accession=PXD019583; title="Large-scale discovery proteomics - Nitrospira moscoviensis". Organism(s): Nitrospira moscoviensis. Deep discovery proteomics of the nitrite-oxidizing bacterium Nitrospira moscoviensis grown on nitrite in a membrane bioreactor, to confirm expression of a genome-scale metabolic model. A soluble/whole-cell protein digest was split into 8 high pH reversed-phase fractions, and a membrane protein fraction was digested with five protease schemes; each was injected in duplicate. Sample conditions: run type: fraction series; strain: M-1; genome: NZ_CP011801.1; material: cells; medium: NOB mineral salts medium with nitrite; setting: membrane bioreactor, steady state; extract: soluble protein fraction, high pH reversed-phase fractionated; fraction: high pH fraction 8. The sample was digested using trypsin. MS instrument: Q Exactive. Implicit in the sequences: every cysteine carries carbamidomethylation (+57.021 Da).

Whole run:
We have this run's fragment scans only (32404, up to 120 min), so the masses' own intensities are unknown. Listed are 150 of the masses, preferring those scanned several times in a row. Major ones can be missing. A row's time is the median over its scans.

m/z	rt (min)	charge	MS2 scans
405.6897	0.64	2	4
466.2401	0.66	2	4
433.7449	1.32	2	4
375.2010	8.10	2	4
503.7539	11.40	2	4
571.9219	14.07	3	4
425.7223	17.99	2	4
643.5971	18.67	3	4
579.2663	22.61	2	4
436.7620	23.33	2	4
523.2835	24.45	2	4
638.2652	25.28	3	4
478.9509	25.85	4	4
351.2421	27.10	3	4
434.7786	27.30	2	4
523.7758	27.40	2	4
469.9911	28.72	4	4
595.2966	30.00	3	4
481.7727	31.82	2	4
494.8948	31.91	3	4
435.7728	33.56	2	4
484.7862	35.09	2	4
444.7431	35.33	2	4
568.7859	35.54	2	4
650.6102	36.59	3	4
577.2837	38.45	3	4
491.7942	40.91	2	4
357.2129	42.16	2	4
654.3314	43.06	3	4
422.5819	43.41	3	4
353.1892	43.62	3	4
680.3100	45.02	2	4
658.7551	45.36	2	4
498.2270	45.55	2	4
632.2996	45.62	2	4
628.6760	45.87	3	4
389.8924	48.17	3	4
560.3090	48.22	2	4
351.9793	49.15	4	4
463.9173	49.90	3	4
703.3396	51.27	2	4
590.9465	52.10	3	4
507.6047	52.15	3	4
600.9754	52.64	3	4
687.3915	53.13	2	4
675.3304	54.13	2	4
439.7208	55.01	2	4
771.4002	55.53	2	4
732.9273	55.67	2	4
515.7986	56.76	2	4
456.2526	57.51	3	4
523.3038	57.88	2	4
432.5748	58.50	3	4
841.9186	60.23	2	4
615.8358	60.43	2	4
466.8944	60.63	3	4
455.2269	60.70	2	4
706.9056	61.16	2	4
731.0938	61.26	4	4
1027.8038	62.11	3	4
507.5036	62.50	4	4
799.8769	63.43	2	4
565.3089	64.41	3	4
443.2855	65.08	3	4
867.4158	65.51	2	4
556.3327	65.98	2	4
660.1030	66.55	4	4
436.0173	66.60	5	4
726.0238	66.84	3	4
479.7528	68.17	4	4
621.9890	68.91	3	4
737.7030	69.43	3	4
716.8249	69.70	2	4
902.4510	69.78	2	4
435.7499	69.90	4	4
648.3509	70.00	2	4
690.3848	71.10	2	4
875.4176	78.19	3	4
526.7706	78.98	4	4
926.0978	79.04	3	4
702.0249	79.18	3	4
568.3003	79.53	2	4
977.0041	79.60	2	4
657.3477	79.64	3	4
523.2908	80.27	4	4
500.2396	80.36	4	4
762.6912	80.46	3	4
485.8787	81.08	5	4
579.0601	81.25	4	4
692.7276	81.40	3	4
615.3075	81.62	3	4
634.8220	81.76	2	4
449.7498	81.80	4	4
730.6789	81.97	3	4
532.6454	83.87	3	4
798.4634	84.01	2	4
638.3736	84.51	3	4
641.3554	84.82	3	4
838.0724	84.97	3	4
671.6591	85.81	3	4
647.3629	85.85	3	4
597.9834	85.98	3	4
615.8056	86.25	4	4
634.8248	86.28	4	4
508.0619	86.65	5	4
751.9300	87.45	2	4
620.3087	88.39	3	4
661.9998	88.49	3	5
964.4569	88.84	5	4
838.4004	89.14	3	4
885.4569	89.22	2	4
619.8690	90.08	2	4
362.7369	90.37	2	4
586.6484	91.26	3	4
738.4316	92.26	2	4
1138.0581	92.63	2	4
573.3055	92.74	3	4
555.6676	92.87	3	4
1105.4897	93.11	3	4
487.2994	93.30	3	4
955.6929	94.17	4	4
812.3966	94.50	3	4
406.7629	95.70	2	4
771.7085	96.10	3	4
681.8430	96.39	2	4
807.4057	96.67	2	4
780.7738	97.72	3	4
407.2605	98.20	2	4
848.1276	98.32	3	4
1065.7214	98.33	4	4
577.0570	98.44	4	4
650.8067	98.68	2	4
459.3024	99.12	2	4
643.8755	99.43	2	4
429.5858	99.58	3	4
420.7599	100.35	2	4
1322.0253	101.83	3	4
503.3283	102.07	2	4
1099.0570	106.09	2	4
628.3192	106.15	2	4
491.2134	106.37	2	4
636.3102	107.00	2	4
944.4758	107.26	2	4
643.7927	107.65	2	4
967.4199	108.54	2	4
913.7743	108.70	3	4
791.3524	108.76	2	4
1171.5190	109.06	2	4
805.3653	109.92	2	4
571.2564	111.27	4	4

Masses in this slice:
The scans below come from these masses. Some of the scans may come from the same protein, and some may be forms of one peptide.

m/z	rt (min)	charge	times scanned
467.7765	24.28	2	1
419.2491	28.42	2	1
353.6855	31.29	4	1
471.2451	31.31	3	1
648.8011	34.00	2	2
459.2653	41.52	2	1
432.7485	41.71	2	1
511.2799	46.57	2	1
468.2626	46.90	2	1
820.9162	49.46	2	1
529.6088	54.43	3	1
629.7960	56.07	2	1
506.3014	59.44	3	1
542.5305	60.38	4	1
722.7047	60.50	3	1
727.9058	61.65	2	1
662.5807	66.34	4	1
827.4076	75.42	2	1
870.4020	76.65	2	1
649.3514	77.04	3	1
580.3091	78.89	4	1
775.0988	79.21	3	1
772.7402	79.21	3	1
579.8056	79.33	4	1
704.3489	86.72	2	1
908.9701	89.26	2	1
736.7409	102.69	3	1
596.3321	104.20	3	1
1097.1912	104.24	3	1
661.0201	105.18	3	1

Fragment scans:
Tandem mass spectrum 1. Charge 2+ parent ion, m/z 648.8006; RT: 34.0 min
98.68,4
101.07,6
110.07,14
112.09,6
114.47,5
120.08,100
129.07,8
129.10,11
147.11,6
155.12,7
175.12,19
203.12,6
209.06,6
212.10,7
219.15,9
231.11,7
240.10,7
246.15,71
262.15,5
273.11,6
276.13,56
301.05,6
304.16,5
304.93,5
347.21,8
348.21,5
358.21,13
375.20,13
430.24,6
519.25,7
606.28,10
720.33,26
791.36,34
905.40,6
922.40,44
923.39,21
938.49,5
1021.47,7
Assignments: 175.12 y1; 246.15 y2; 519.25 y5; 606.28 y6; 720.33 y7; 791.36 y8; 922.40 y9; 1021.47 y10; 129.07 b2; 276.13 b3; 375.20 b4; 101.07 a2; 347.21 a4; 304.16 internal GFV; 112.09 immonium R-17; 120.08 immonium F
Proposed sequence: AGFVMANSASDAR
Assignment confidence: 0.99
Protein: site-specific DNA-methyltransferase (adenine-specific) (NITMOv2_1459, A0A0K2GA90)

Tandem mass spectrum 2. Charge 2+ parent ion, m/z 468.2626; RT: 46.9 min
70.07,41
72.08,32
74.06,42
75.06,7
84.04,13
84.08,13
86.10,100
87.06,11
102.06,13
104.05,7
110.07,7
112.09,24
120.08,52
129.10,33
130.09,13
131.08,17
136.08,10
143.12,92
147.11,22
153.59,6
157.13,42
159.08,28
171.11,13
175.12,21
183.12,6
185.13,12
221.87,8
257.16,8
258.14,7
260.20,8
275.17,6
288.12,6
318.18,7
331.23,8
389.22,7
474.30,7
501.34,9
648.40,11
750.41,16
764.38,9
Assignments: 147.11 y1; 260.20 y2; 331.23 y3; 501.34 y5; 648.40 y6; 159.08 b2; 288.12 b3; 129.10 y1-18; 130.09 y1-17; 74.06 a1; 131.08 a2; 318.18 internal FGL; 389.22 internal FGLA; 84.04 immonium E-18; 84.08 immonium K-17; 86.10 immonium L/I; 102.06 immonium E; 120.08 immonium F
Proposed sequence: TGEFGLAIK
Assignment confidence: 0.99
Protein: Uncharacterized protein (NITMOv2_0909, A0A0K2G8Q7)

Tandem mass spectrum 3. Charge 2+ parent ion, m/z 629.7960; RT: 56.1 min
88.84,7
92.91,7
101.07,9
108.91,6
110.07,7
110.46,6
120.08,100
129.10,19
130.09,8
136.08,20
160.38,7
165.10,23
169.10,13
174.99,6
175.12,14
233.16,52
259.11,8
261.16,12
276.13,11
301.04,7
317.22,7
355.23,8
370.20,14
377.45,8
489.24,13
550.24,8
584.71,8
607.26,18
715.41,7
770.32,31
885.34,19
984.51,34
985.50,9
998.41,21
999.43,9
Assignments: 175.12 y1; 550.24 y5; 607.26 y6; 770.32 y7; 885.34 y8; 998.41 y9; 261.16 b2; 233.16 a2; 120.08 immonium F; 136.08 immonium Y
Proposed sequence: LFLDYGCGTGR
Assignment confidence: 0.99
Protein: Putative SAM-dependent methyltransferase (NITMOv2_3376, A0A0K2GFN0)

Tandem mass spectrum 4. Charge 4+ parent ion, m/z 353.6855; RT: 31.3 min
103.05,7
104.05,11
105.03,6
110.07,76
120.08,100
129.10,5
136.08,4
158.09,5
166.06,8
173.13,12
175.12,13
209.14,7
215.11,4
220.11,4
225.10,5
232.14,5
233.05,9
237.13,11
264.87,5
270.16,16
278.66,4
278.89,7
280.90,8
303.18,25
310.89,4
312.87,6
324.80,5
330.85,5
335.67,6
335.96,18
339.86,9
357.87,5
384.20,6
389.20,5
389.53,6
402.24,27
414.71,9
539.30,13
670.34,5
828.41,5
Assignments: 175.12 y1; 232.14 y2; 303.18 y3; 402.24 y4; 539.30 y5; 270.16 y5^2+; 670.34 y6; 335.67 y6^2+; 828.41 y8; 414.71 y8^2+; 389.20 y11^3+; 384.20 b3; 158.09 y1-17; 215.11 y2-17; 209.14 internal VH-28; 225.10 internal HS; 237.13 internal VH; 104.05 immonium M; 110.07 immonium H; 120.08 immonium F; 389.53 y11^3+ iso1
Proposed sequence: FVHSLGTMHVAGR
Assignment confidence: 0.99
Protein: HD/PDEase domain-containing protein (NITMOv2_3545, A0A0K2GH56)

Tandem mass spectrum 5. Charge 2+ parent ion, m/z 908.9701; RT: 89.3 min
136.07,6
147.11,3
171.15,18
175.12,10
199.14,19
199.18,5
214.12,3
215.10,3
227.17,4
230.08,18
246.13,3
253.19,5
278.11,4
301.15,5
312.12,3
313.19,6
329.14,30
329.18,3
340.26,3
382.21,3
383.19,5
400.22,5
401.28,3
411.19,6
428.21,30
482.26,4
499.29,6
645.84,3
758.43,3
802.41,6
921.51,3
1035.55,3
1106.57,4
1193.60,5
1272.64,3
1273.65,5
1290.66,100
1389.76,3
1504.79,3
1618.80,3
Assignments: 175.12 y1; 401.28 y3; 758.43 y6; 921.51 y7; 1035.55 y8; 1106.57 y9; 1193.60 y10; 1290.66 y11; 645.84 y11^2+; 1389.76 y12; 1504.79 y13; 1618.80 y14; 199.14 b2; 313.19 b3; 428.21 b4; 1272.64 y11-18; 1273.65 y11-17; 411.19 b4-17; 171.15 a2; 400.22 a4; 199.18 internal LL-28; 214.12 internal VN; 215.10 internal DV; 227.17 internal LL; 230.08 internal ND; 278.11 internal NY; 329.14 internal VND; 136.07 immonium Y
Proposed sequence: VVNDVPSANYVEELLR
Assignment confidence: 0.99
Protein: HD/PDEase domain-containing protein (NITMOv2_3545, A0A0K2GH56)

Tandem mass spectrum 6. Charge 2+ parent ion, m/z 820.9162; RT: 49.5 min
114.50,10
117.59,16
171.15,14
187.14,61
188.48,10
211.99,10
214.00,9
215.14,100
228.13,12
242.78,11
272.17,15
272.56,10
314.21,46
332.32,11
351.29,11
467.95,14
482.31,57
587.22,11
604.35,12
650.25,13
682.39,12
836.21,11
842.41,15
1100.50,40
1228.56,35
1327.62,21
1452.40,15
Assignments: 272.17 y2; 482.31 y4; 682.39 y6; 842.41 y7; 1100.50 y9; 1228.56 y10; 1327.62 y11; 215.14 b2; 314.21 b3; 187.14 a2; 228.13 internal VQ
Proposed sequence: TIVVQEECAEPLPR
Assignment confidence: 0.99
Protein: Oxygen sensor histidine kinase NreB (NITMOv2_4037, A0A0K2GHM4)

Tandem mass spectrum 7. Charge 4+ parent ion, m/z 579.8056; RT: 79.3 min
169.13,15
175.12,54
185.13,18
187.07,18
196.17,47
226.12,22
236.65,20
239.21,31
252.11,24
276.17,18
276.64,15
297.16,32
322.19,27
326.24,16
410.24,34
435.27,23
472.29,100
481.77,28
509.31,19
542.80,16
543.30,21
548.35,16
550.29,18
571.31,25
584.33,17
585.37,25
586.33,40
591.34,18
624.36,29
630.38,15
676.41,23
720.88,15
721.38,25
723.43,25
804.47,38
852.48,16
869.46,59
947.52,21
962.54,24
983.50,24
Assignments: 175.12 y1; 276.17 y2; 472.29 y4; 236.65 y4^2+; 586.33 y5; 869.46 y7; 983.50 y8; 226.12 internal PGA; 297.16 internal PGAA; 326.24 internal LVI; 410.24 internal PGAAL; 509.31 internal PGAALV
Proposed sequence: MKPGAALVIWEHNPWNPVTR
Assignment confidence: 0.90
Protein: Putative SAM-dependent methyltransferase (NITMOv2_3376, A0A0K2GFN0)

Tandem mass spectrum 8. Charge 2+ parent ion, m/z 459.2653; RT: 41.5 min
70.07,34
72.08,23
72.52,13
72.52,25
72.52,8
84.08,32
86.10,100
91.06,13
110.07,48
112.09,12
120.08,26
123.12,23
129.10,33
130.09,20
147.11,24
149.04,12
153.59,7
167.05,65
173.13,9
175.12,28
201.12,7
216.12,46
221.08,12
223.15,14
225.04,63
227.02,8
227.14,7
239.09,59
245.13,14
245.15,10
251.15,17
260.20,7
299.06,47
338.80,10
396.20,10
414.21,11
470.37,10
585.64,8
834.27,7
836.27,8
Assignments: 147.11 y1; 260.20 y2; 251.15 b2; 414.21 b3; 129.10 y1-18; 130.09 y1-17; 396.20 b3-18; 223.15 a2; 70.07 immonium P; 84.08 immonium K-17; 86.10 immonium L/I; 110.07 immonium H; 120.08 immonium F
Proposed sequence: HLYPFLK
Assignment confidence: 0.50
Protein: HD/PDEase domain-containing protein (NITMOv2_3545, A0A0K2GH56), if the peptide is right

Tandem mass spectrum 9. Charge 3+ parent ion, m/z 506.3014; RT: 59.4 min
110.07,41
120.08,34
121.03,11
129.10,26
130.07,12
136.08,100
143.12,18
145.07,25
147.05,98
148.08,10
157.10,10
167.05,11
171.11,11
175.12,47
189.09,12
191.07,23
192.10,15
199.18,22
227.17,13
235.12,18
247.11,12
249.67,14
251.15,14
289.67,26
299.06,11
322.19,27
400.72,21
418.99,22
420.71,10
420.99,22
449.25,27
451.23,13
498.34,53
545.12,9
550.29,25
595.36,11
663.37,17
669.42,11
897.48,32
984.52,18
Assignments: 175.12 y1; 498.34 y4; 249.67 y4^2+; 227.17 b2; 595.36 y5-17; 550.29 b10-17^2+; 663.37 b12-17^2+; 199.18 a2; 110.07 immonium H
Proposed sequence: ILIHLNNSNPLLR
Assignment confidence: 0.90
Protein: Coenzyme PQQ synthesis protein B (pqqB, A0A0K2G8E7)

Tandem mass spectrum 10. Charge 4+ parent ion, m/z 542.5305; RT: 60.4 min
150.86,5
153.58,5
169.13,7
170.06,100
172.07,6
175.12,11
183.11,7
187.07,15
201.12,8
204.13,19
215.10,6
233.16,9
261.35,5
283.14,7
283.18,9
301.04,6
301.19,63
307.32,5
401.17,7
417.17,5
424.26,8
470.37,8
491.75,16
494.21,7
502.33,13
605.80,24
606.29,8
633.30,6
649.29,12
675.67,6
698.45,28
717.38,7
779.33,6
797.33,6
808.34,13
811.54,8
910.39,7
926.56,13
Assignments: 502.33 y5; 698.45 y7; 811.54 y8; 926.56 y9; 606.29 b6; 808.34 b8
Proposed sequence: GSFKGESDFGEVDLPVGGLKK at M+1
Assignment confidence: 0.90
Protein: Uncharacterized protein (NITMOv2_0909, A0A0K2G8Q7)

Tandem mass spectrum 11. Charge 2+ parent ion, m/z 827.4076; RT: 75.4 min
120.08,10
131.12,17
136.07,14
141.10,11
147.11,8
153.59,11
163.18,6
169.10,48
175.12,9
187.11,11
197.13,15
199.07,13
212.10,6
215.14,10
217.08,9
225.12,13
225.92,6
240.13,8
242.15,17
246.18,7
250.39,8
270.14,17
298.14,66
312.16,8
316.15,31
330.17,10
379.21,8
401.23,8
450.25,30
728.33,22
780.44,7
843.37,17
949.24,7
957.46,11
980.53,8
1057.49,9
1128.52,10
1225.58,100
Assignments: 175.12 y1; 379.21 y3; 450.25 y4; 728.33 y6; 843.37 y7; 1057.49 y9; 1128.52 y10; 1225.58 y11; 187.11 b2; 316.15 b3; 169.10 b2-18; 298.14 b3-18; 197.13 internal TI-18; 199.07 internal SE-18; 215.14 internal TI; 217.08 internal SE; 270.14 internal PAT; 330.17 internal SEI; 120.08 immonium F; 136.07 immonium Y
Proposed sequence: VSEIPATIDYDAFGR
Assignment confidence: 0.99
Protein: site-specific DNA-methyltransferase (adenine-specific) (NITMOv2_1459, A0A0K2GA90)

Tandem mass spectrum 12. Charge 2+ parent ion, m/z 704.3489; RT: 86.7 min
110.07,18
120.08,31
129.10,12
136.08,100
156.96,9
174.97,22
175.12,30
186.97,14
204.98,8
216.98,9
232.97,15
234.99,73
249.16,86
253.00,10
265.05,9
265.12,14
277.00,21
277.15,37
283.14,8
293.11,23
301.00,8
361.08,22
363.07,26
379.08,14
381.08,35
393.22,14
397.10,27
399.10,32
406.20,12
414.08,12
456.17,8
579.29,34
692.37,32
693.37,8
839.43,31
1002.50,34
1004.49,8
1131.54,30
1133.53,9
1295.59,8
Assignments: 175.12 y1; 393.22 y3; 579.29 y5; 692.37 y6; 839.43 y7; 1002.50 y8; 1131.54 y9; 277.15 b2; 406.20 b3; 249.16 a2; 265.12 internal YE-28; 293.11 internal YE; 456.17 internal YEY; 120.08 immonium F; 136.08 immonium Y
Proposed sequence: IYEYFLGEFAR
Assignment confidence: 0.99
Protein: site-specific DNA-methyltransferase (adenine-specific) (NITMOv2_1459, A0A0K2GA90)

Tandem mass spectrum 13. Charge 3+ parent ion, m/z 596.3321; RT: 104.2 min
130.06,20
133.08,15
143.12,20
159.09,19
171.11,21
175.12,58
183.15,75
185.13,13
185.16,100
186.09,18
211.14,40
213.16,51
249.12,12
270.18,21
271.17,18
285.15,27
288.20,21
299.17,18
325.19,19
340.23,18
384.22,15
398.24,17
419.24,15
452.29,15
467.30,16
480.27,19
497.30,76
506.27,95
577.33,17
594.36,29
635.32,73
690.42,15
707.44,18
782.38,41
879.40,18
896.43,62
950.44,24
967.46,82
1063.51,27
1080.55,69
Assignments: 175.12 y1; 288.20 y2; 419.24 y3; 506.27 y4; 635.32 y5; 782.38 y6; 896.43 y7; 967.46 y8; 1080.55 y9; 213.16 b2; 270.18 b3; 497.30 b5; 594.36 b6; 707.44 b7; 271.17 y2-17; 879.40 y7-17; 950.44 y8-17; 1063.51 y9-17; 480.27 b5-17; 577.33 b6-17; 185.16 a2; 143.12 internal LG-28; 171.11 internal LG; 183.15 internal PI-28; 185.13 internal IA; 186.09 internal AN; 211.14 internal PI; 285.15 internal GLN; 299.17 internal IAN; 325.19 internal LNP; 398.24 internal LGLN
Proposed sequence: VLGLNPIIANFESMLR
Assignment confidence: 0.99
Protein: histidine kinase (NITMOv2_0153, A0A0K2G6M1)

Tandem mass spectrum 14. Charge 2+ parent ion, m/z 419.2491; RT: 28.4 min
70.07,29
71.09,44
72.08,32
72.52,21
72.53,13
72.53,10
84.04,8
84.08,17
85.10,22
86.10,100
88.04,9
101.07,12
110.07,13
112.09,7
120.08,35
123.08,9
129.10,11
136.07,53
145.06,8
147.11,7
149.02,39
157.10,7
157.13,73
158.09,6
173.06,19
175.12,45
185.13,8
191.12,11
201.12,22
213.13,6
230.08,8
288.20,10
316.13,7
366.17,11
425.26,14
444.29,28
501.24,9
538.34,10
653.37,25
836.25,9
Assignments: 175.12 y1; 288.20 y2; 425.26 y3; 538.34 y4; 653.37 y5; 185.13 b2; 158.09 y1-17; 157.13 a2; 366.17 internal DIH; 86.10 immonium L/I; 88.04 immonium D; 110.07 immonium H; 112.09 immonium R-17
Proposed sequence: AIDIHLR
Assignment confidence: 0.99
Protein: HD/PDEase domain-containing protein (NITMOv2_3545, A0A0K2GH56)

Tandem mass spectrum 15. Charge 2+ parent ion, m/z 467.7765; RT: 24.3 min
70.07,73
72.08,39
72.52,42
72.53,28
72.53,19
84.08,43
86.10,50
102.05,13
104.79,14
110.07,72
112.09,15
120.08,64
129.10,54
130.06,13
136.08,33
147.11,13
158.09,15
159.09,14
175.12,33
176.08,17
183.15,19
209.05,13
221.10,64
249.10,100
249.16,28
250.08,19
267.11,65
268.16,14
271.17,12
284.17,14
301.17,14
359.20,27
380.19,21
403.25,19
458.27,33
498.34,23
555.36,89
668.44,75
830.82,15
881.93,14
Assignments: 175.12 y1; 498.34 y4; 555.36 y5; 668.44 y6; 403.25 y7^2+; 267.11 b2; 380.19 b3; 158.09 y1-17; 271.17 y2-17; 249.10 b2-18; 102.05 a1; 268.16 internal LGP; 70.07 immonium P; 86.10 immonium L/I; 110.07 immonium H; 112.09 immonium R-17
Proposed sequence: EHLGPIIR
Assignment confidence: 0.99
Protein: HD/PDEase domain-containing protein (NITMOv2_3545, A0A0K2GH56)

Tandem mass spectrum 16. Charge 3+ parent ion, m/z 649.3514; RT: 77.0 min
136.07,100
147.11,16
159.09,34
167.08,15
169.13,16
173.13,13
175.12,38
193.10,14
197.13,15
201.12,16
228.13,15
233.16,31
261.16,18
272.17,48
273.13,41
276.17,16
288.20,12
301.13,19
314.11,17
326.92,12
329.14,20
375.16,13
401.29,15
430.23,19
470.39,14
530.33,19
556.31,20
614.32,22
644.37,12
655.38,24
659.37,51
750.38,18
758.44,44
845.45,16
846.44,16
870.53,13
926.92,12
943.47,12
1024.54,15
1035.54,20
Assignments: 175.12 y1; 288.20 y2; 401.29 y3; 530.33 y4; 659.37 y5; 758.44 y6; 1035.54 y8; 556.31 b5; 655.38 b6; 1024.54 b10; 329.14 internal VND; 136.07 immonium Y
Proposed sequence: KVVNDVPSANYVEELLR at M+1
Assignment confidence: 0.99
Protein: HD/PDEase domain-containing protein (NITMOv2_3545, A0A0K2GH56)

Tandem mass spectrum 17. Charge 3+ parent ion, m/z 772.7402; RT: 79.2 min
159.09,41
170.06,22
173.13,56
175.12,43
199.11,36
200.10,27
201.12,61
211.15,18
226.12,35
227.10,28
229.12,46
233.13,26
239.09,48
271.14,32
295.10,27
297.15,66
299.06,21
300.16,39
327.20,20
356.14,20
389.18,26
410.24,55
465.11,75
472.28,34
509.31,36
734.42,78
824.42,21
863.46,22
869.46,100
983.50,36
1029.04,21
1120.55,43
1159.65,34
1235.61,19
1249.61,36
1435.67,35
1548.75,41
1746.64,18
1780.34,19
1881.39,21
The same neutral mass as scan 7, at another charge and at about the same time. The peaks in common include scan 7's y1, y4, y7 and y8.
Assignments: 175.12 y1; 472.28 y4; 869.46 y7; 983.50 y8; 1120.55 y9; 1249.61 y10; 1435.67 y11; 1548.75 y12; 824.42 y13^2+; 1029.04 y18^2+; 200.10 internal GAA; 226.12 internal PGA; 297.15 internal PGAA; 410.24 internal PGAAL; 509.31 internal PGAALV; 159.09 immonium W
Proposed sequence: MKPGAALVIWEHNPWNPVTR
Assignment confidence: 0.99
Protein: Putative SAM-dependent methyltransferase (NITMOv2_3376, A0A0K2GFN0)

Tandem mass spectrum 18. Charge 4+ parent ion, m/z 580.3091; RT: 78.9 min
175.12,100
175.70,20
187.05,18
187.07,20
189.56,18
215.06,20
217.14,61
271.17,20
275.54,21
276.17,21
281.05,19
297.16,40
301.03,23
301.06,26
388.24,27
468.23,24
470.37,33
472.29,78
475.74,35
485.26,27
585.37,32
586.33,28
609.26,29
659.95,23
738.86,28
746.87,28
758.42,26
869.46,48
Assignments: 175.12 y1; 276.17 y2; 472.29 y4; 586.33 y5; 869.46 y7; 485.26 b5; 468.23 b5-17; 297.16 internal PGAA
Proposed sequence: MKPGAALVIWEHNPWNPVTR at M+2
Assignment confidence: 0.90
Protein: Putative SAM-dependent methyltransferase (NITMOv2_3376, A0A0K2GFN0)

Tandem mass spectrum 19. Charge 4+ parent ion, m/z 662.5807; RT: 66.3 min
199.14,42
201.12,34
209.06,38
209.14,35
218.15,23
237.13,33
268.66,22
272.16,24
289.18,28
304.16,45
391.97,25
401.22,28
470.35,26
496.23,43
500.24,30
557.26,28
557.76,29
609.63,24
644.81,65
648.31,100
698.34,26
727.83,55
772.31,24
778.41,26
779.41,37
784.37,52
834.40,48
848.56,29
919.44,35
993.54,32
Assignments: 218.15 y2; 289.18 y3; 500.24 b8^2+; 557.26 b9^2+; 834.40 b23^3+; 201.12 y2-17; 272.16 y3-17; 496.23 y9-17^2+; 648.31 b11-18^2+; 698.34 b12-17^2+; 557.76 b9^2+ iso1
Proposed sequence: RYEALHNDNLSVVGADSQEFLAAK
Assignment confidence: 0.60
Protein: Putative SAM-dependent methyltransferase (NITMOv2_3376, A0A0K2GFN0), if the peptide is right

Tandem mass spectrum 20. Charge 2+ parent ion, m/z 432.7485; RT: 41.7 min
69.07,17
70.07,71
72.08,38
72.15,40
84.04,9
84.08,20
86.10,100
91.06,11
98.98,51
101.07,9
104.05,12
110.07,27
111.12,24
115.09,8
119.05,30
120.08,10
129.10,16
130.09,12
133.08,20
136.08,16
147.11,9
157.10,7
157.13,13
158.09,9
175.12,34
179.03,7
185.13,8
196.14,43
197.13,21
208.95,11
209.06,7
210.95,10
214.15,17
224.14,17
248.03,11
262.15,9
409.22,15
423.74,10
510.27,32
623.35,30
Assignments: 175.12 y1; 262.15 y2; 409.22 y3; 510.27 y4; 623.35 y5; 158.09 y1-17; 224.14 b2-18; 101.07 a1; 214.15 a2; 423.74 precursor-18^2+; 84.04 immonium Q-17; 86.10 immonium L/I; 120.08 immonium F
Proposed sequence: QLLTFSR
Assignment confidence: 0.99
Protein: histidine kinase (NITMOv2_0153, A0A0K2G6M1)

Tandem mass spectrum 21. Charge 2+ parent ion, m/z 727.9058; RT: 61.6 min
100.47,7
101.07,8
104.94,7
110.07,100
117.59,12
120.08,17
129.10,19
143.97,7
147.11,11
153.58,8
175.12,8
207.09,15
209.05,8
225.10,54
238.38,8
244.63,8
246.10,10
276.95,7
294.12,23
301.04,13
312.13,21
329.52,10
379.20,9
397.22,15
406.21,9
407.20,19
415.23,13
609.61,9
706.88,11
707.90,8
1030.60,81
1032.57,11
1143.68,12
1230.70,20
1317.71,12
Assignments: 175.12 y1; 1030.60 y10; 1143.68 y11; 1230.70 y12; 225.10 b2; 312.13 b3; 207.09 b2-18; 294.12 b3-18; 407.20 b4-18; 415.23 internal PVFA; 110.07 immonium H; 120.08 immonium F
Proposed sequence: HSSIPVFAIGGITR
Assignment confidence: 0.90
Protein: Thiamine-phosphate synthase (thiE, A0A0K2GG85)

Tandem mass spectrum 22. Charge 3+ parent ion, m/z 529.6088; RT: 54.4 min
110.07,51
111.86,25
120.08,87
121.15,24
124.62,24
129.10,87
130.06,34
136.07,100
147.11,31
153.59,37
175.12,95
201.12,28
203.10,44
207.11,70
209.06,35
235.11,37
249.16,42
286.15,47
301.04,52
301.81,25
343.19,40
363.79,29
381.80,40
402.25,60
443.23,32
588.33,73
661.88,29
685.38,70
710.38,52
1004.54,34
Assignments: 175.12 y1; 402.25 y3; 588.33 y4; 685.38 y5; 343.19 y5^2+; 286.15 y2-17; 203.10 a2
Proposed sequence: TEKDLIDSPWVQR
Assignment confidence: 0.90
Protein: HD/PDEase domain-containing protein (NITMOv2_3545, A0A0K2GH56)

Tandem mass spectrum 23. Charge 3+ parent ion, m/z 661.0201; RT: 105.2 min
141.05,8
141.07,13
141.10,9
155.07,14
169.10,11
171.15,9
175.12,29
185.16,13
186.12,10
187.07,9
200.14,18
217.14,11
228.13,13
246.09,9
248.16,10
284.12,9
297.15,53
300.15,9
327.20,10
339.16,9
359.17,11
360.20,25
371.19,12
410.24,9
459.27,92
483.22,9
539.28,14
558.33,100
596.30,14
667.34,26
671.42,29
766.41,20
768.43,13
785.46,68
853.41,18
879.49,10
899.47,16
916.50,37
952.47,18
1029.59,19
Assignments: 175.12 y1; 360.20 y3; 459.27 y4; 558.33 y5; 671.42 y6; 785.46 y7; 916.50 y8; 1029.59 y9; 187.07 b2; 284.12 b3; 483.22 b5; 596.30 b6; 853.41 b8; 952.47 b9; 768.43 y7-17; 899.47 y8-17; 141.10 internal PA-28; 169.10 internal PA; 200.14 internal QV-28; 228.13 internal QV; 246.09 internal MN; 297.15 internal PAQ; 327.20 internal NLV; 359.17 internal LMN; 371.19 internal QLE; 410.24 internal PAQL; 539.28 internal PAQLE; 667.34 internal PAQLEQ
Proposed sequence: ADPAQLEQVLMNLVVNAR
Assignment confidence: 0.99
Protein: histidine kinase (NITMOv2_0153, A0A0K2G6M1)

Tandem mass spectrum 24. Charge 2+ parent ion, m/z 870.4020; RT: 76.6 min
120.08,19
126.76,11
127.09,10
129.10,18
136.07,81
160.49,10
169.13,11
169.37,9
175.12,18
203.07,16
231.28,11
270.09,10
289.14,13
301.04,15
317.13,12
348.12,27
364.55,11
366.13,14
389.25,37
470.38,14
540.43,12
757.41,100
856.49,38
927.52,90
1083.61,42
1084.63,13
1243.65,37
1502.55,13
Assignments: 175.12 y1; 389.25 y3; 757.41 y7; 856.49 y8; 927.52 y9; 1083.61 y11; 1243.65 y12; 203.07 b2; 366.13 b3; 348.12 b3-18; 136.07 immonium Y
Proposed sequence: DSYMCGVAVGPVDLTR
Assignment confidence: 0.99
Protein: HD/PDEase domain-containing protein (NITMOv2_3545, A0A0K2GH56)

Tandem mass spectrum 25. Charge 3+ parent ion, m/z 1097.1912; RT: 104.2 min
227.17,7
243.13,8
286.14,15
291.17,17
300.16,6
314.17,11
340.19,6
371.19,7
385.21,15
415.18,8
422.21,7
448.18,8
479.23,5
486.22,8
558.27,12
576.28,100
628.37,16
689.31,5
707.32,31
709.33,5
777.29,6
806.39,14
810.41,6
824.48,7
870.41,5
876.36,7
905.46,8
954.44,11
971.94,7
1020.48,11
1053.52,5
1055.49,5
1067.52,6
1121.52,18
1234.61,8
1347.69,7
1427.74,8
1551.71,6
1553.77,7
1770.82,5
Assignments: 291.17 y3; 422.21 y4; 479.23 y5; 576.28 y6; 707.32 y7; 806.39 y8; 905.46 y9; 1020.48 y10; 1121.52 y11; 1234.61 y12; 1347.69 y13; 286.14 b3; 415.18 b4; 486.22 b5; 777.29 b7; 876.36 b8; 971.94 b18^2+; 558.27 y6-18; 689.31 y7-18; 227.17 internal LL; 243.13 internal LE; 300.16 internal GLE; 314.17 internal LEA; 371.19 internal GLEA
Proposed sequence: DGLEACMVATQHMGSLQLLLTDVVMPGMSGK
Assignment confidence: 0.99
Protein: histidine kinase (NITMOv2_0153, A0A0K2G6M1)

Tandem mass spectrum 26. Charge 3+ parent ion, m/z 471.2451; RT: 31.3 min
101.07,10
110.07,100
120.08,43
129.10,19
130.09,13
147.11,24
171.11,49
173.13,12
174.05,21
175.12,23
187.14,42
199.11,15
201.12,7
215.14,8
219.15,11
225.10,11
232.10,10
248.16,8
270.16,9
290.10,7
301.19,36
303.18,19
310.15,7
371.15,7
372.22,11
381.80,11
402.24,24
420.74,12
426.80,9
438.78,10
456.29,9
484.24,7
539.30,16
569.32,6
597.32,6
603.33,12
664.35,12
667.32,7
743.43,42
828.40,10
Same neutral mass as scan 4, at another charge and at about the same time. The peaks in common include scan 4's y1, y3, y4, y5 and y5^2+.
Assignments: 175.12 y1; 303.18 y3; 402.24 y4; 539.30 y5; 270.16 y5^2+; 219.15 a2; 110.07 immonium H; 120.08 immonium F
Proposed sequence: FVHSLGTMHVAGR
Assignment confidence: 0.90
Protein: HD/PDEase domain-containing protein (NITMOv2_3545, A0A0K2GH56)

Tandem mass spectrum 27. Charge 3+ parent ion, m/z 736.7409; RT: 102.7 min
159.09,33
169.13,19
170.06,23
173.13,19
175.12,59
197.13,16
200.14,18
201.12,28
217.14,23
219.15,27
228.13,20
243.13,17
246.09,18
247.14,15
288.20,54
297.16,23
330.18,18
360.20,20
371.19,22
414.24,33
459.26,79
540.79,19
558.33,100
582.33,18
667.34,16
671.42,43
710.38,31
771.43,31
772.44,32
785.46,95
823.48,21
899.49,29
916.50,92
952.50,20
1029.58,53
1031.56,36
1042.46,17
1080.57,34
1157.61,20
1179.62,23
Relative to scan 23, this peptide measures about 227.16 Da heavier. Recurring here: scan 23's y1, y3, y4, y5, y6, y7, y8 and y9. Shifted by that mass: that scan's b2 to 414.24 (b4 here), b5 to 710.38 (b7 here), b6 to 823.48 (b8 here), b8 to 1080.57 (b10 here), b9 to 1179.62 (b11 here).
Assignments: 175.12 y1; 360.20 y3; 459.26 y4; 558.33 y5; 671.42 y6; 785.46 y7; 916.50 y8; 1029.58 y9; 414.24 b4; 582.33 b6; 710.38 b7; 823.48 b8; 952.50 b9; 1080.57 b10; 540.79 b10^2+; 1179.62 b11; 899.49 y8-17; 247.14 b5-18^2+; 200.14 internal KA; 228.13 internal QV; 243.13 internal LE; 246.09 internal MN; 297.16 internal PAQ; 371.19 internal QLE; 667.34 internal PAQLEQ
Proposed sequence: VKADPAQLEQVLMNLVVNAR
Assignment confidence: 0.99
Protein: histidine kinase (NITMOv2_0153, A0A0K2G6M1)

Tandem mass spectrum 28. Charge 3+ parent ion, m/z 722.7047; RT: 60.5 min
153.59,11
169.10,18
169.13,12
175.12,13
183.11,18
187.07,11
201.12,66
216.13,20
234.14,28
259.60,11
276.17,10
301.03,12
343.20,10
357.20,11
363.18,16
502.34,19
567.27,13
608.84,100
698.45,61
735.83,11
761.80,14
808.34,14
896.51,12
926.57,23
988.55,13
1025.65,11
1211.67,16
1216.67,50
Assignments: 502.34 y5; 698.45 y7; 926.57 y9; 1025.65 y10; 808.34 b8
Proposed sequence: GSFKGESDFGEVDLPVGGLKK
Assignment confidence: 0.90
Protein: Uncharacterized protein (NITMOv2_0909, A0A0K2G8Q7)

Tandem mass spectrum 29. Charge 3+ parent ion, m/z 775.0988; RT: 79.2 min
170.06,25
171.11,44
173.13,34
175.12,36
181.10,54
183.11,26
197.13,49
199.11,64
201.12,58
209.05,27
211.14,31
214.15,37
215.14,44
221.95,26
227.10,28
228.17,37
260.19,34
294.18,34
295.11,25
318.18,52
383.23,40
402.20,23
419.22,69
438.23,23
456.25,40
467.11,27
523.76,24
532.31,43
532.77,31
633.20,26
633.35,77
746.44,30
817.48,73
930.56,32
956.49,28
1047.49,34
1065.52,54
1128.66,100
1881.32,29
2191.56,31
Assignments: 318.18 y3; 419.22 y4; 532.31 y5; 633.35 y6; 746.44 y7; 817.48 y8; 930.56 y9; 1128.66 y11; 456.25 b4; 402.20 y4-17; 438.23 b4-18; 1065.52 b11-17; 532.77 b11-18^2+; 214.15 a2; 171.11 internal PT-28; 173.13 internal SL-28; 181.10 internal PT-18; 183.11 internal SL-18; 197.13 internal TL-18; 199.11 internal PT; 201.12 internal SL; 211.14 internal LP; 215.14 internal TL; 228.17 internal VK; 383.23 internal PTLA
Proposed sequence: QIDVKPAADGSLPTLAITLTNGK
Assignment confidence: 0.90
Protein: Uncharacterized protein (NITMOv2_0909, A0A0K2G8Q7)

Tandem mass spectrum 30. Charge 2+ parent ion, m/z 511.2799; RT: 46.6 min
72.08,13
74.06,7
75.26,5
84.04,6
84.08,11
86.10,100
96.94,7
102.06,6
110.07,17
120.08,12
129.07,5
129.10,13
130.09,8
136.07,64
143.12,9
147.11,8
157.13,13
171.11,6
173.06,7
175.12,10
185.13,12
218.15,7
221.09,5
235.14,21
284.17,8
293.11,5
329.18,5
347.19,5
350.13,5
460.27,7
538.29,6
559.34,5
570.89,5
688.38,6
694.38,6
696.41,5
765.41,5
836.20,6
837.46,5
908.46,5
Assignments: 147.11 y1; 218.15 y2; 347.19 y3; 460.27 y4; 559.34 y5; 688.38 y6; 908.46 y8; 171.11 b2; 129.10 y1-18; 130.09 y1-17; 329.18 y3-18; 143.12 a2; 221.09 internal GY; 293.11 internal YE; 350.13 internal GYE; 72.08 immonium V; 84.04 immonium E-18; 84.08 immonium K-17; 86.10 immonium L/I; 102.06 immonium E; 136.07 immonium Y
Proposed sequence: LGYEVLEAK
Assignment confidence: 0.99
Protein: histidine kinase (NITMOv2_0153, A0A0K2G6M1)

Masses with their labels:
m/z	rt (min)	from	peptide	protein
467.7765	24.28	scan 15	EHLGPIIR	HD/PDEase domain-containing protein (A0A0K2GH56)
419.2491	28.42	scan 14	AIDIHLR	HD/PDEase domain-containing protein (A0A0K2GH56)
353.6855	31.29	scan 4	FVHSLGTMHVAGR	HD/PDEase domain-containing protein (A0A0K2GH56)
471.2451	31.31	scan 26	FVHSLGTMHVAGR	HD/PDEase domain-containing protein (A0A0K2GH56)
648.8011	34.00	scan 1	AGFVMANSASDAR	site-specific DNA-methyltransferase (adenine-specific) (A0A0K2GA90)
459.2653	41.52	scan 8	HLYPFLK (uncertain)	HD/PDEase domain-containing protein (A0A0K2GH56), if the peptide is right
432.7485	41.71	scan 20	QLLTFSR	histidine kinase (A0A0K2G6M1)
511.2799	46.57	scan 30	LGYEVLEAK	histidine kinase (A0A0K2G6M1)
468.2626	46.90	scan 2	TGEFGLAIK	Uncharacterized protein (A0A0K2G8Q7)
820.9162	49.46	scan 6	TIVVQEECAEPLPR	Oxygen sensor histidine kinase NreB (A0A0K2GHM4)
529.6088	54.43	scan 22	TEKDLIDSPWVQR	HD/PDEase domain-containing protein (A0A0K2GH56)
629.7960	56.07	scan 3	LFLDYGCGTGR	Putative SAM-dependent methyltransferase (A0A0K2GFN0)
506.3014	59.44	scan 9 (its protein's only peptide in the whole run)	ILIHLNNSNPLLR	pqqB (rests on one peptide)
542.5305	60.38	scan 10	GSFKGESDFGEVDLPVGGLKK at M+1	Uncharacterized protein (A0A0K2G8Q7)
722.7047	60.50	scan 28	GSFKGESDFGEVDLPVGGLKK	Uncharacterized protein (A0A0K2G8Q7)
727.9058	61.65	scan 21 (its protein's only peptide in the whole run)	HSSIPVFAIGGITR	thiE (rests on one peptide)
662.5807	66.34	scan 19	RYEALHNDNLSVVGADSQEFLAAK (uncertain)	Putative SAM-dependent methyltransferase (A0A0K2GFN0), if the peptide is right
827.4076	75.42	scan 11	VSEIPATIDYDAFGR	site-specific DNA-methyltransferase (adenine-specific) (A0A0K2GA90)
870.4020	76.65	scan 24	DSYMCGVAVGPVDLTR	HD/PDEase domain-containing protein (A0A0K2GH56)
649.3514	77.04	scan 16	KVVNDVPSANYVEELLR at M+1	HD/PDEase domain-containing protein (A0A0K2GH56)
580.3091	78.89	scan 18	MKPGAALVIWEHNPWNPVTR at M+2	Putative SAM-dependent methyltransferase (A0A0K2GFN0)
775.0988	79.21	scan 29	QIDVKPAADGSLPTLAITLTNGK	Uncharacterized protein (A0A0K2G8Q7)
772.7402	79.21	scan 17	MKPGAALVIWEHNPWNPVTR	Putative SAM-dependent methyltransferase (A0A0K2GFN0)
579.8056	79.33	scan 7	MKPGAALVIWEHNPWNPVTR	Putative SAM-dependent methyltransferase (A0A0K2GFN0)
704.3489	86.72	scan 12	IYEYFLGEFAR	site-specific DNA-methyltransferase (adenine-specific) (A0A0K2GA90)
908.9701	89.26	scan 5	VVNDVPSANYVEELLR	HD/PDEase domain-containing protein (A0A0K2GH56)
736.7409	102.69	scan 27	VKADPAQLEQVLMNLVVNAR	histidine kinase (A0A0K2G6M1)
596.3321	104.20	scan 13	VLGLNPIIANFESMLR	histidine kinase (A0A0K2G6M1)
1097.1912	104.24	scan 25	DGLEACMVATQHMGSLQLLLTDVVMPGMSGK	histidine kinase (A0A0K2G6M1)
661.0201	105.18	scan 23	ADPAQLEQVLMNLVVNAR	histidine kinase (A0A0K2G6M1)

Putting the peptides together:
- Scans 1, 11 and 12: 3 peptides of site-specific DNA-methyltransferase (adenine-specific) (NITMOv2_1459, A0A0K2GA90). These scans cover residues 148-173 and 334-346 of its 548 residues.
- Scans 2, 10, 28 and 29: 3 peptides of Uncharacterized protein (NITMOv2_0909, A0A0K2G8Q7). These scans cover residues 93-145 of its 149 residues.
- Scans 3, 7, 17 and 18: 2 peptides of Putative SAM-dependent methyltransferase (NITMOv2_3376, A0A0K2GFN0). These scans cover residues 56-66 and 146-165 of its 236 residues. Scan 19 may belong here too.
- Scans 4, 5, 14, 15, 16, 22, 24 and 26: 7 peptides of HD/PDEase domain-containing protein (NITMOv2_3545, A0A0K2GH56). These scans cover residues 40-52, 74-86, 97-113, 152-159, 221-236 and 280-286 of its 472 residues. Scan 8 may belong here too.
- Scans 13, 20, 23, 25, 27 and 30: 6 peptides of histidine kinase (NITMOv2_0153, A0A0K2G6M1). These scans cover residues 208-214, 222-237, 257-276 and 424-463 of its 544 residues.